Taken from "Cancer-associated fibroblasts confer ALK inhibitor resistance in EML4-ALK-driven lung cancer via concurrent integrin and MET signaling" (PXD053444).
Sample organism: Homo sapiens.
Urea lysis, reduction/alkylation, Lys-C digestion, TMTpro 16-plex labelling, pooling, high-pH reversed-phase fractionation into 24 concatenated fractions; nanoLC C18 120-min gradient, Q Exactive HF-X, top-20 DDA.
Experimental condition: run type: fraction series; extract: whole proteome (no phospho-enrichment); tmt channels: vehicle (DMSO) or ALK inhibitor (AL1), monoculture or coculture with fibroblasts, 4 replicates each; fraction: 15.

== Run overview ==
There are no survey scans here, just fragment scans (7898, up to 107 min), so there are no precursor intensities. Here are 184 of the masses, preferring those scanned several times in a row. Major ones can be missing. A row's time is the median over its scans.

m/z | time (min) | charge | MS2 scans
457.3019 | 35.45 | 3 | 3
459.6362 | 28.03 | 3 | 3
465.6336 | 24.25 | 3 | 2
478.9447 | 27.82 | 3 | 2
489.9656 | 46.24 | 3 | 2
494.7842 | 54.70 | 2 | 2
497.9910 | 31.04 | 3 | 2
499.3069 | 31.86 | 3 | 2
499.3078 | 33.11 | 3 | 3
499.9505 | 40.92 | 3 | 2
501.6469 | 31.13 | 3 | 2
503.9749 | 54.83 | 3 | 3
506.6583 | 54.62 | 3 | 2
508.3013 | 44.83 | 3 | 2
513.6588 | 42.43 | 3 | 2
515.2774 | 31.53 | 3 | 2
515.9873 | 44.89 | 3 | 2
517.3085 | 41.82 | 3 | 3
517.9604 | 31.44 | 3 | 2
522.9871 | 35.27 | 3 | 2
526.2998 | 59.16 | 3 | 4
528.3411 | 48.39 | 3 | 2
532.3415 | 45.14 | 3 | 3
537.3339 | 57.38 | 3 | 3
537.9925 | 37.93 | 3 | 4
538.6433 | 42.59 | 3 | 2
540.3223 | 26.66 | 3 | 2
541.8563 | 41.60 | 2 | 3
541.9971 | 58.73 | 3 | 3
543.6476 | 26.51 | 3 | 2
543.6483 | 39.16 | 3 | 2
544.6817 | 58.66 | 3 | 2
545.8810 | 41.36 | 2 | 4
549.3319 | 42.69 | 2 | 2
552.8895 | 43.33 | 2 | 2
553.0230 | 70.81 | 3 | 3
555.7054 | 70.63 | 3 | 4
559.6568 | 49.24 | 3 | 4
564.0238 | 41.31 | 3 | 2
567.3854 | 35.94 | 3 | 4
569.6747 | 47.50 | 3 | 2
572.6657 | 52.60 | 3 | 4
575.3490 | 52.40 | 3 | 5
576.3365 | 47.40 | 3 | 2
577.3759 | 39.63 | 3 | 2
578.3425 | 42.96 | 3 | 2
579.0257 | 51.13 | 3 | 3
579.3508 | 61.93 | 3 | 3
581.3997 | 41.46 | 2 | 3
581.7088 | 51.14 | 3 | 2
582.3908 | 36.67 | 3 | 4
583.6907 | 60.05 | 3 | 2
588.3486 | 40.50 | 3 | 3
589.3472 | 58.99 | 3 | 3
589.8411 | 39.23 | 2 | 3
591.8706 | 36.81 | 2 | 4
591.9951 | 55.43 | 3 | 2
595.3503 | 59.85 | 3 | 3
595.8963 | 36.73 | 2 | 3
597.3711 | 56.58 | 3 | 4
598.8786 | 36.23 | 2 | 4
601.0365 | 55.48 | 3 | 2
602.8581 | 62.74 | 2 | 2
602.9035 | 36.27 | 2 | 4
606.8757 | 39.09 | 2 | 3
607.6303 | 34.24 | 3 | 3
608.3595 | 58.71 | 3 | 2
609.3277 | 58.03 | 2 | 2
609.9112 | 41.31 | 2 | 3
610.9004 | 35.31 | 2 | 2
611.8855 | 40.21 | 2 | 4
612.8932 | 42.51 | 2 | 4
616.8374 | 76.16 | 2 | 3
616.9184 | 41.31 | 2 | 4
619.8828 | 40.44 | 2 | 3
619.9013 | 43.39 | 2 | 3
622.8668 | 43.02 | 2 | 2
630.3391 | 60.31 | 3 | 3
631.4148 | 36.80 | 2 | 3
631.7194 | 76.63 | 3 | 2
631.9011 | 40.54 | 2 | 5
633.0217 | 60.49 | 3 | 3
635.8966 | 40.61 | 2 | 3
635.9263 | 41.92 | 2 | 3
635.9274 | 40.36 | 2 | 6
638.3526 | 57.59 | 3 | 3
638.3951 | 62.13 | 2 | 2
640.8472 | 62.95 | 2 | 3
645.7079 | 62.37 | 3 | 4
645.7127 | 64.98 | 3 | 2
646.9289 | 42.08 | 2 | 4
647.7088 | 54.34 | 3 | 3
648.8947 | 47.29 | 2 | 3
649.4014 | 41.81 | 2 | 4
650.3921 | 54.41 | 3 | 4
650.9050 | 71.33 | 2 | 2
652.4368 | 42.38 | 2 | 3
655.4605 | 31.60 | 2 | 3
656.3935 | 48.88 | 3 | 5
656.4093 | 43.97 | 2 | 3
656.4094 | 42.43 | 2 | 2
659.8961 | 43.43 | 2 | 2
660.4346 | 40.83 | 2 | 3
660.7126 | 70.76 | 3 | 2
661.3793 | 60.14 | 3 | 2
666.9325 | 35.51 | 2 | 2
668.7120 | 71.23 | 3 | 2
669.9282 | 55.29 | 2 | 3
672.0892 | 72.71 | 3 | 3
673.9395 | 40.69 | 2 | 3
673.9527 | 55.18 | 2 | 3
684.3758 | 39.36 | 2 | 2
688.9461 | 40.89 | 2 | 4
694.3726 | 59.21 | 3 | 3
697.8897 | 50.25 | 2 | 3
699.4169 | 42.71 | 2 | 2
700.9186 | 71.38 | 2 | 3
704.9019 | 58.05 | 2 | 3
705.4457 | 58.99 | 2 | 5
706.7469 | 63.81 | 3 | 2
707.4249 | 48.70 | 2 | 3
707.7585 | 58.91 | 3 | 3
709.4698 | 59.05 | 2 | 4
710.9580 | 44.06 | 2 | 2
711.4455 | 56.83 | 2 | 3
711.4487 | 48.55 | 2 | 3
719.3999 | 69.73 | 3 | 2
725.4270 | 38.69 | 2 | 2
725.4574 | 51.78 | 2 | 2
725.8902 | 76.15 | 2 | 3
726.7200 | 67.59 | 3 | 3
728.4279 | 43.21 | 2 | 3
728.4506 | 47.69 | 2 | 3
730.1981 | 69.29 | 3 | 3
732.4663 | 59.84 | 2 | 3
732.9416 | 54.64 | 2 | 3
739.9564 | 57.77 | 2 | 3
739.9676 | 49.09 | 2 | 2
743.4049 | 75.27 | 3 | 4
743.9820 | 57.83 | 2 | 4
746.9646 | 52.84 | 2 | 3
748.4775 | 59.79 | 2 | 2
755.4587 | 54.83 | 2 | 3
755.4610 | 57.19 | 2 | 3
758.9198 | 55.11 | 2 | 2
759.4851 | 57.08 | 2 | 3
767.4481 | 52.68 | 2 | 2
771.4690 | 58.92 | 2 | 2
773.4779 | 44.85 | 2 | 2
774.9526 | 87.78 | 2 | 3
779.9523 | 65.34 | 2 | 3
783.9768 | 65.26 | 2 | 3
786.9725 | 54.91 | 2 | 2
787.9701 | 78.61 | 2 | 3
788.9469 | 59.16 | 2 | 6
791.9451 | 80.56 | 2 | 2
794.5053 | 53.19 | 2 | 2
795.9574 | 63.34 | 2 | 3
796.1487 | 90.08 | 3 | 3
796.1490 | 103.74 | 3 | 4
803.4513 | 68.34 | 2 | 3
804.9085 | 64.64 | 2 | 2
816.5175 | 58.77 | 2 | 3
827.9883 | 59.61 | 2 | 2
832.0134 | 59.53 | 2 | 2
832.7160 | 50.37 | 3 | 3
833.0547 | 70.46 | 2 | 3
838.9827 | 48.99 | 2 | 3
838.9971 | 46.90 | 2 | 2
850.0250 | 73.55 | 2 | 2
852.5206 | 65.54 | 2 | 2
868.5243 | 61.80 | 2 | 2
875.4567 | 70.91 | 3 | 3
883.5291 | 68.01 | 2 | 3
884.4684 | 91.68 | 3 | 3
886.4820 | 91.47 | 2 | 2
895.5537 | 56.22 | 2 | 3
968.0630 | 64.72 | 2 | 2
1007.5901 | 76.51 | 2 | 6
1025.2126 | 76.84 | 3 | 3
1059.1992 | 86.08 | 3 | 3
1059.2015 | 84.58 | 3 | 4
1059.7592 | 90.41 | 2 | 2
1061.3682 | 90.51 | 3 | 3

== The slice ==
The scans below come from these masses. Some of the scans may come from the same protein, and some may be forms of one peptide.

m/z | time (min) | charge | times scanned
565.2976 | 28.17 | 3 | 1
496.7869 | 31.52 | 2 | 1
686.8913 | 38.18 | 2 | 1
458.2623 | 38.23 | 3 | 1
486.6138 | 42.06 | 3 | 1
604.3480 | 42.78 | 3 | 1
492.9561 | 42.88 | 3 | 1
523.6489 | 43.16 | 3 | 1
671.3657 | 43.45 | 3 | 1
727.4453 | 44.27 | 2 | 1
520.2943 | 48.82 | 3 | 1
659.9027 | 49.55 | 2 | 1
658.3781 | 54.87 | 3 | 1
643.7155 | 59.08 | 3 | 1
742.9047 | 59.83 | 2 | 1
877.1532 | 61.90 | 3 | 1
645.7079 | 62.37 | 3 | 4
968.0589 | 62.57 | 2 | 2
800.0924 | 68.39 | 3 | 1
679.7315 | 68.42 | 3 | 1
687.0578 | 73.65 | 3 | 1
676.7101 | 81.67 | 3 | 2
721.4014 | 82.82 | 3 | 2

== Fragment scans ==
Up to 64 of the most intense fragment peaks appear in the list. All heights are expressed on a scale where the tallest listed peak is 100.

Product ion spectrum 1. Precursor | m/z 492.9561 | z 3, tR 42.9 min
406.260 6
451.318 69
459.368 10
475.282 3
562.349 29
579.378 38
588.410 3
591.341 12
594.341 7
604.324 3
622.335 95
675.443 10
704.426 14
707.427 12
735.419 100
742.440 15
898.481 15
Shortlist:
  [+304.2071]-TSELYQK[+304.2071] (0.99)
Annotation: y1 (451.318), y2 (579.378), y3 (742.440), b1 (406.260), b3 (622.335), b4 (735.419), b5 (898.481), y2-NH3 (562.349), b2-H2O (475.282), b3-H2O (604.324), a3 (594.341), a4 (707.427)

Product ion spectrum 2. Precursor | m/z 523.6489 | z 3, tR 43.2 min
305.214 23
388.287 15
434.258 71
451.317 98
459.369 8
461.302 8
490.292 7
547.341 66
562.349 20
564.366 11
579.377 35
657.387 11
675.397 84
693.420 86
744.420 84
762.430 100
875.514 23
Shortlist:
  [+304.2071]-ELQSINQK[+304.2071] selected as M+1 (0.99)
Annotation: y1 (451.317), y2 (579.377), y3 (693.420), b1 (434.258), b2 (547.341), b3 (675.397), b4 (762.430), b5 (875.514), y2-NH3 (562.349), b3-H2O (657.387), b4-H2O (744.420), cleaved tag (305.214)

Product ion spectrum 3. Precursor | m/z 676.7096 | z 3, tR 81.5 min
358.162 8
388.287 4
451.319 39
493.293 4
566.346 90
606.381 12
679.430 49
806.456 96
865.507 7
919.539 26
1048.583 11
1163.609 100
Shortlist:
  [+304.2071]-STLAEIEDWLDK[+304.2071] (0.99)
Annotation: y1 (451.319), y2 (566.346), y3 (679.430), y4 (865.507), b2 (493.293), b3 (606.381), b5 (806.456), b6 (919.539), b7 (1048.583), b8 (1163.609), IED internal (358.162)

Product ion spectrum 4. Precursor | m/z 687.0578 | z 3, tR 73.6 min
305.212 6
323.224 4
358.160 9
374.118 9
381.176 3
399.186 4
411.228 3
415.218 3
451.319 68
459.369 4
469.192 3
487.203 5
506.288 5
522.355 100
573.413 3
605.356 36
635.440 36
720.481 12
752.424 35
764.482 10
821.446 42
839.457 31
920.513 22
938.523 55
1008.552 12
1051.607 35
Shortlist:
  [+304.2071]-NSVFSVLDEEIAK[+304.2071] (0.99)
Annotation: y1 (451.319), y2 (522.355), y3 (635.440), y4 (764.482), y6 (1008.552), b2 (506.288), b3 (605.356), b4 (752.424), b5 (839.457), b6 (938.523), b7 (1051.607), b5-H2O (821.446), b6-H2O (920.513), LDE internal (358.160), DEE internal (374.118), SVLD internal (415.218), LDEE internal (487.203), cleaved tag (305.212)

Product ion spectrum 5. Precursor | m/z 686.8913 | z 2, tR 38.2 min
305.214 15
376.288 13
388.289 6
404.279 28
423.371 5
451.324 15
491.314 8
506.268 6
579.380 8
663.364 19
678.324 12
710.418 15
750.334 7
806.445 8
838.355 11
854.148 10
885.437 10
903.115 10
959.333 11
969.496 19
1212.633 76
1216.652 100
Shortlist:
  [+304.2071]-VSGDMQK[+304.2071] (0.99)
Annotation: y1 (451.324), y2 (579.380), y3 (710.418), y6 (969.496), b1 (404.279), b2 (491.314), b4 (663.364), a1 (376.288), cleaved tag (305.214)

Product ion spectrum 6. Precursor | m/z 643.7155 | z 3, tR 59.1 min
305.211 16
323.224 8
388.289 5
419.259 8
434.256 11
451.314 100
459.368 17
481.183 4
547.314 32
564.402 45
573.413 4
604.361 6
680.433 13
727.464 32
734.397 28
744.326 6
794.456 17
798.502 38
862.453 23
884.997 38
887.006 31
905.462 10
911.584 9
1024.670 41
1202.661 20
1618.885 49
Shortlist:
  [+304.2071]-EERADLIAYLK[+304.2071] (0.99)
Annotation: y1 (451.314), y2 (564.402), y3 (727.464), y4 (798.502), y5 (911.584), y6 (1024.670), b1 (434.256), b5 (905.462), b8 (1202.661), cleaved tag (305.211)

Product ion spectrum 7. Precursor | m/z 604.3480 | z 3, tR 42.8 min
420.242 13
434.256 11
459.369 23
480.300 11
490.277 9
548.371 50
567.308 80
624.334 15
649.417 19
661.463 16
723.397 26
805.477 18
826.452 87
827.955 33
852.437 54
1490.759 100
Shortlist:
  [+304.2071]-FDGVEGPRTPK[+304.2071] (0.99)
Annotation: y2 (548.371), y3 (649.417), y6++ (480.300), b2 (567.308), b3 (624.334), b4 (723.397), b5 (852.437)

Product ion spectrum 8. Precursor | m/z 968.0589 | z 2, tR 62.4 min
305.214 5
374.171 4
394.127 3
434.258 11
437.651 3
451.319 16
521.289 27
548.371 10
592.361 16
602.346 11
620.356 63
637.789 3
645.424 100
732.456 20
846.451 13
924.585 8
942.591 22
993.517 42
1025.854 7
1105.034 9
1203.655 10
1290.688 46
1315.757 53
Shortlist:
  [+304.2071]-ESVPEFPLSPPK[+304.2071] (0.99)
Annotation: y1 (451.319), y2 (548.371), y3 (645.424), y4 (732.456), y6 (942.591), y9 (1315.757), b1 (434.258), b2 (521.289), b3 (620.356), b5 (846.451), b6 (993.517), b8 (1203.655), b9 (1290.688), y6-H2O (924.585), b3-H2O (602.346), a3 (592.361), PEF internal (374.171), cleaved tag (305.214)

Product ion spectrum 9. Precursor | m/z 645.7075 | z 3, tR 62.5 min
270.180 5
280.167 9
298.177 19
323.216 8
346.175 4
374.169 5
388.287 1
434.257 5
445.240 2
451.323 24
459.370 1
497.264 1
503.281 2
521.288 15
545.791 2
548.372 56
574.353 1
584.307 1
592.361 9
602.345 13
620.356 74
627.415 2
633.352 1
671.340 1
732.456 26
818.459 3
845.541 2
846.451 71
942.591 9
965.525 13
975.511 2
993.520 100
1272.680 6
The same neutral mass as scan 8, in a different charge state and at about the same time. The peaks in common include scan 8's b2, b3, b5, b6, y1, y2, y4 and y6.
Shortlist:
  [+304.2071]-ESVPEFPLSPPK[+304.2071] (0.99)
Annotation: y1 (451.323), y2 (548.372), y3++ (323.216), y4 (732.456), y5 (845.541), y6 (942.591), b1 (434.257), b2 (521.288), b3 (620.356), b5 (846.451), b6 (993.520), y3-H2O (627.415), b2-H2O (503.281), b3-H2O (602.345), b6-H2O (975.511), b9-H2O (1272.680), a3 (592.361), a5 (818.459), a6 (965.525), PLS-H2O internal (280.167), PLS internal (298.177), PEF internal (374.169), FPLS internal (445.240), PEFPL internal (584.307), PEFPLS internal (671.340)

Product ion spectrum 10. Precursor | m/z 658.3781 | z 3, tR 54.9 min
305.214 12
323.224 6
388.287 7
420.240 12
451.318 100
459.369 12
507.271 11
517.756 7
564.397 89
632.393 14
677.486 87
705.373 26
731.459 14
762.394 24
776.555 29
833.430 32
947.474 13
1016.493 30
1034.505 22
Shortlist:
  [+304.2071]-DSPTGANSYVIIK[+304.2071] (0.99)
Annotation: y1 (451.318), y2 (564.397), y3 (677.486), y4 (776.555), b1 (420.240), b2 (507.271), b4 (705.373), b5 (762.394), b6 (833.430), b7 (947.474), b8 (1034.505), b8-H2O (1016.493), cleaved tag (305.214)

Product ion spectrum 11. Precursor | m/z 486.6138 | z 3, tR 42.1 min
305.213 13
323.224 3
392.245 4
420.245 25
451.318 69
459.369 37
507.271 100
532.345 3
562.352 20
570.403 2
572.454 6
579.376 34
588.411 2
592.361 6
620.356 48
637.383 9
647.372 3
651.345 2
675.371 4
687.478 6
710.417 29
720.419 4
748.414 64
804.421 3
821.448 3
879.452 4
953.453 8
Shortlist:
  [+304.2071]-SDLQMQK[+304.2071] (0.99)
Annotation: y1 (451.318), y2 (579.376), y3 (710.417), b1 (392.245), b2 (507.271), b3 (620.356), b4 (748.414), b5 (879.452), y2-NH3 (562.352), y4-NH3 (821.448), a3 (592.361), a4 (720.419), cleaved tag (305.213)

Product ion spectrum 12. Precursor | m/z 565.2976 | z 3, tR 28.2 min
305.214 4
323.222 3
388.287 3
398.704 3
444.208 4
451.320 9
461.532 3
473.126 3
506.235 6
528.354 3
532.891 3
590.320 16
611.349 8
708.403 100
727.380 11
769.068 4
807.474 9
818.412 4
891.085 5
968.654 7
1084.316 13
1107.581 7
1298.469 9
Shortlist:
  [+304.2071]-GNNHC[+57.0215]VPC[+57.0215]K[+304.2071] (0.99)
Annotation: y1 (451.320), y2 (611.349), y3 (708.403), y4 (807.474), b3 (590.320), b4 (727.380), b5++ (444.208), cleaved tag (305.214)

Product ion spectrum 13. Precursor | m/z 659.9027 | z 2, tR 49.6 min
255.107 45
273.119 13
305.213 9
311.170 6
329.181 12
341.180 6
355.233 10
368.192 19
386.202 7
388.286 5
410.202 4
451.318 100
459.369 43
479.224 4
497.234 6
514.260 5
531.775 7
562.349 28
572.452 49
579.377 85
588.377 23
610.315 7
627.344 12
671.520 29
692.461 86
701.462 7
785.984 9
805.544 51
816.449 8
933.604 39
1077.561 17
Shortlist:
  NASLQLLQK[+304.2071] (0.99)
Annotation: y1 (451.318), y2 (579.377), y3 (692.461), y4 (805.544), y5 (933.604), b3 (273.119), b4 (386.202), b5 (514.260), b6 (627.344), y2-NH3 (562.349), b3-H2O (255.107), b4-H2O (368.192), b5-NH3 (497.234), b6-NH3 (610.315), SLQ-H2O internal (311.170), SLQ internal (329.181), LQL internal (355.233), cleaved tag (305.213)

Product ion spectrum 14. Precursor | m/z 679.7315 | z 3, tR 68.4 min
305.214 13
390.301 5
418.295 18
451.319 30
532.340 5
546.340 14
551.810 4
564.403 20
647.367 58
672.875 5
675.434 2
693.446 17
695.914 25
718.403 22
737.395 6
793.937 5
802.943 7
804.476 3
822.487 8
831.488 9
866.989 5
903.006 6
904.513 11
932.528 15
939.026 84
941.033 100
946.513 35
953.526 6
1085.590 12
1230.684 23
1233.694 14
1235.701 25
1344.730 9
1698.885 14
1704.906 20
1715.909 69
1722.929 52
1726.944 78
Shortlist:
  [+304.2071]-LNDALDRLEELK[+304.2071] (0.99)
Annotation: y1 (451.319), y2 (564.403), y3 (693.446), y4 (822.487), y6++ (546.340), y9++ (695.914), b1 (418.295), b2 (532.340), b3 (647.367), b4 (718.403), b5 (831.488), b6 (946.513), b7++ (551.810), b9 (1344.730), b9++ (672.875), b10++ (737.395), b11++ (793.937), y3-H2O (675.434), y4-H2O (804.476), b7-NH3 (1085.590), a1 (390.301), cleaved tag (305.214)

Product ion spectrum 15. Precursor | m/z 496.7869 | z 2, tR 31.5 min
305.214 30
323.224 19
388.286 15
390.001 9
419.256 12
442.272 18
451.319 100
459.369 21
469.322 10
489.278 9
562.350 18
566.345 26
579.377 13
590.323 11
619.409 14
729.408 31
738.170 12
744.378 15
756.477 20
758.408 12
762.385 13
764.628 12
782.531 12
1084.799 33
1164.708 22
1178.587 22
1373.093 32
Shortlist: no peptide assigned

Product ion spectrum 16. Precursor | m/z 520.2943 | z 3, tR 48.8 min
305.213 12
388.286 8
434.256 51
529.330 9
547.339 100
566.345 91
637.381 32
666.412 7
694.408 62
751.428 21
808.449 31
Shortlist:
  [+304.2071]-EIFGGNADK[+304.2071] (0.99)
Annotation: y2 (566.345), y3 (637.381), b1 (434.256), b2 (547.339), b3 (694.408), b4 (751.428), b5 (808.449), b2-H2O (529.330), a3 (666.412), cleaved tag (305.213)

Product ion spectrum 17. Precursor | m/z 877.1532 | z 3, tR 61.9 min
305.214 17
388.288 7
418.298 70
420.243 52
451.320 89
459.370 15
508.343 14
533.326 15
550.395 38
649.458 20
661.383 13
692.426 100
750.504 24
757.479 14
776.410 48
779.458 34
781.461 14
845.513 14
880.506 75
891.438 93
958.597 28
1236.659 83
Shortlist:
  [+304.2071]-DLQDDIQNRATSFATVVK[+304.2071] (0.99)
Annotation: y1 (451.320), y3 (649.458), y4 (750.504), b1 (420.243), b2 (533.326), b3 (661.383), b4 (776.410), b5 (891.438), cleaved tag (305.214)

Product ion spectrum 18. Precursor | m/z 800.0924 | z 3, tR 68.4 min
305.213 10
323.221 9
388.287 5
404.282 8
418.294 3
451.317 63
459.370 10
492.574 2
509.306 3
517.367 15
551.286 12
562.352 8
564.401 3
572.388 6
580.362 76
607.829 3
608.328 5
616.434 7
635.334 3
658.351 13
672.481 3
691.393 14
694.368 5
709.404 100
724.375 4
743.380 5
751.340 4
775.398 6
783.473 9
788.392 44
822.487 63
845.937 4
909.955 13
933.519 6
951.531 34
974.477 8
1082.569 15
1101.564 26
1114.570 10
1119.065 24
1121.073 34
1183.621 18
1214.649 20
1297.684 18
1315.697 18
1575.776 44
Shortlist:
  [+304.2071]-RNYFSELTMELEEK[+304.2071] selected as M+1 (0.99)
Annotation: y1 (451.317), y2 (580.362), y3 (709.404), y4 (822.487), y5 (951.531), y6 (1082.569), y7 (1183.621), b6 (1101.564), b6++ (551.286), b7 (1214.649), b7++ (607.829), b8 (1315.697), b8++ (658.351), b10 (1575.776), b10++ (788.392), y2-H2O (562.352), y3-H2O (691.393), y5-H2O (933.519), b8-H2O (1297.684), cleaved tag (305.213), b7++ 13C (608.328)

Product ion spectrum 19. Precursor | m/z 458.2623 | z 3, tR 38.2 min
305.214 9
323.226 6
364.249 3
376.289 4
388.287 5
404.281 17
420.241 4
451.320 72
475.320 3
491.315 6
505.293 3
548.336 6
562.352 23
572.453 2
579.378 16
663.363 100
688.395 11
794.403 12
Same neutral mass as scan 5, in a different charge state and at about the same time. Recurring here: scan 5's b1, b2, b4, y1 and y2.
Shortlist:
  [+304.2071]-VSGDMQK[+304.2071] (0.99)
Annotation: y1 (451.320), y2 (579.378), b1 (404.281), b2 (491.315), b3 (548.336), b4 (663.363), b5 (794.403), y2-NH3 (562.352), a1 (376.289), cleaved tag (305.214)

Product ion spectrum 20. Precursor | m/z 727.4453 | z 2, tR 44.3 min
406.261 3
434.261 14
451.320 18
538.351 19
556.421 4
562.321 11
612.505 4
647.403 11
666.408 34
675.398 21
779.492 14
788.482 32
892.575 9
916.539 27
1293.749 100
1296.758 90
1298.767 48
Shortlist:
  [+304.2071]-EQLIQSK[+304.2071] (0.99)
Annotation: y1 (451.320), y2 (538.351), y3 (666.408), y4 (779.492), y5 (892.575), b1 (434.261), b3 (675.398), b4 (788.482), b5 (916.539), a1 (406.261), a3 (647.403)

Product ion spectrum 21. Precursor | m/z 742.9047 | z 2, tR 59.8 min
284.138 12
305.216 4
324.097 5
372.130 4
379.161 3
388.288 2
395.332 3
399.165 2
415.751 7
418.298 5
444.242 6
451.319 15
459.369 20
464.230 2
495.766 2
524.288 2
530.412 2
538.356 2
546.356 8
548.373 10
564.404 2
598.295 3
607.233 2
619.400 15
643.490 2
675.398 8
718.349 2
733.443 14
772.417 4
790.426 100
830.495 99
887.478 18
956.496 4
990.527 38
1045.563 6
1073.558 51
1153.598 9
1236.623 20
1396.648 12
Shortlist: no reliable match

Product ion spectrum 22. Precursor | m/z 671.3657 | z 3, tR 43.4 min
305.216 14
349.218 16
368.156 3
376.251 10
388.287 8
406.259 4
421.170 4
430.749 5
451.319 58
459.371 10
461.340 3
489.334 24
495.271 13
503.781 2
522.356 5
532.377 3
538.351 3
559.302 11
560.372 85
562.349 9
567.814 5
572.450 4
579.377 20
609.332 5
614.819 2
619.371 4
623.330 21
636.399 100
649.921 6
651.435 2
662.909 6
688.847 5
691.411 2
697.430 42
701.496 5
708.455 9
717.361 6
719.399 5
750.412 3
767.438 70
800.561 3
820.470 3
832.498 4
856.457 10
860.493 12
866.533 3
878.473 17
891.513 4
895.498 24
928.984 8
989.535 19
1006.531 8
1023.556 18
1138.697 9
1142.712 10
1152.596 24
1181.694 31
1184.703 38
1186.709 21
Shortlist:
  [+304.2071]-AIAHYEQQMGQK[+304.2071] (0.99)
Annotation: y1 (451.319), y2 (579.377), y3 (636.399), y4 (767.438), y5 (895.498), y6 (1023.556), y7 (1152.596), b1 (376.251), b2 (489.334), b3 (560.372), b4 (697.430), b4++ (349.218), b5 (860.493), b5++ (430.749), b6 (989.535), b6++ (495.271), b7++ (559.302), b8++ (623.330), b9++ (688.847), b10++ (717.361), y2-NH3 (562.349), y3-NH3 (619.371), y4-NH3 (750.412), y5-NH3 (878.473), y6-NH3 (1006.531), b8-NH3++ (614.819), a2 (461.340), a3 (532.377), a5 (832.498), YEQ internal (421.170), cleaved tag (305.216)

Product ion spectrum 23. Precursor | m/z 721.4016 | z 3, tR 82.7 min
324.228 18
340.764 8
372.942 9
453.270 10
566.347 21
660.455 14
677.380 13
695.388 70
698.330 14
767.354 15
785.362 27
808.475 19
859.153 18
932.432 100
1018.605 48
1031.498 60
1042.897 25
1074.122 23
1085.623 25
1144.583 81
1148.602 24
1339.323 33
Shortlist:
  [+304.2071]-DYDSFVLPLLEDK[+304.2071] (0.99)
Annotation: y2 (566.347), y3 (695.388), y4 (808.475), y6 (1018.605), b3 (698.330), b4 (785.362), b5 (932.432), b6 (1031.498), b7 (1144.583), y3-H2O (677.380), b4-H2O (767.354), LPL internal (324.228), PLLE internal (453.270)

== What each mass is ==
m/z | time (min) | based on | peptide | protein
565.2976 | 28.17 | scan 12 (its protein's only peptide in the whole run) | [+304.2071]-GNNHC[+57.0215]VPC[+57.0215]K[+304.2071] | LTBR (rests on one peptide)
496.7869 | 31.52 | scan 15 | unassigned | -
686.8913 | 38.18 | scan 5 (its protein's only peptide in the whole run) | [+304.2071]-VSGDMQK[+304.2071] | PHPT1 (rests on one peptide)
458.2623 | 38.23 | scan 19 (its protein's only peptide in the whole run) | [+304.2071]-VSGDMQK[+304.2071] | PHPT1 (rests on one peptide)
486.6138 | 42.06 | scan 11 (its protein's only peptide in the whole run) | [+304.2071]-SDLQMQK[+304.2071] | EBNA1BP2 (rests on one peptide)
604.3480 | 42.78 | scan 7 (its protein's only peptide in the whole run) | [+304.2071]-FDGVEGPRTPK[+304.2071] | LARP1 (rests on one peptide)
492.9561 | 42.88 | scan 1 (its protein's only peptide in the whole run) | [+304.2071]-TSELYQK[+304.2071] | PLBD2 (rests on one peptide)
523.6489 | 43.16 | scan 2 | [+304.2071]-ELQSINQK[+304.2071] selected as M+1 | MACF1
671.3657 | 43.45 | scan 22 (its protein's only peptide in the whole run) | [+304.2071]-AIAHYEQQMGQK[+304.2071] | GBP1 (or a close relative) (rests on one peptide)
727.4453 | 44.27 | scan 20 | [+304.2071]-EQLIQSK[+304.2071] | MACF1
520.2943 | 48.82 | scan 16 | [+304.2071]-EIFGGNADK[+304.2071] | MYOF
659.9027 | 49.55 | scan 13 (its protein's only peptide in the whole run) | NASLQLLQK[+304.2071] | PHLDB1 (rests on one peptide)
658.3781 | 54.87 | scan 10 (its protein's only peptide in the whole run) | [+304.2071]-DSPTGANSYVIIK[+304.2071] | CAPN5 (rests on one peptide)
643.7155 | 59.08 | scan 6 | [+304.2071]-EERADLIAYLK[+304.2071] | CYCS
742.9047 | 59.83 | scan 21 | unassigned | -
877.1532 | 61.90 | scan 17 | [+304.2071]-DLQDDIQNRATSFATVVK[+304.2071] | MACF1
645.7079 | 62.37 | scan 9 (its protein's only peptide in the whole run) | [+304.2071]-ESVPEFPLSPPK[+304.2071] | STMN1 (rests on one peptide)
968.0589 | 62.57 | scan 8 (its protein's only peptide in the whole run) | [+304.2071]-ESVPEFPLSPPK[+304.2071] | STMN1 (rests on one peptide)
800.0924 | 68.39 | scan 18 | [+304.2071]-RNYFSELTMELEEK[+304.2071] selected as M+1 | MACF1
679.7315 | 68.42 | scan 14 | [+304.2071]-LNDALDRLEELK[+304.2071] | MACF1
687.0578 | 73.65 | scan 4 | [+304.2071]-NSVFSVLDEEIAK[+304.2071] | MACF1
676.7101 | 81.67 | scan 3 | [+304.2071]-STLAEIEDWLDK[+304.2071] | MYOF
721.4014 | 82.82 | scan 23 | [+304.2071]-DYDSFVLPLLEDK[+304.2071] | TWF1

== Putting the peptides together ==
- Scans 2, 4, 14, 17, 18 and 20: 6 peptides of Microtubule-actin cross-linking factor 1, isoforms 1/2/3/4/5 (MACF1, Q9UPN3). These scans cover residues 719-732, 836-842, 1211-1223, 3661-3678, 4661-4668 and 7010-7021 of its 7388 residues.
- Scans 3 and 16: 2 peptides of Myoferlin (MYOF, Q9NZM1). These scans cover residues 383-391 and 749-760 of its 2061 residues.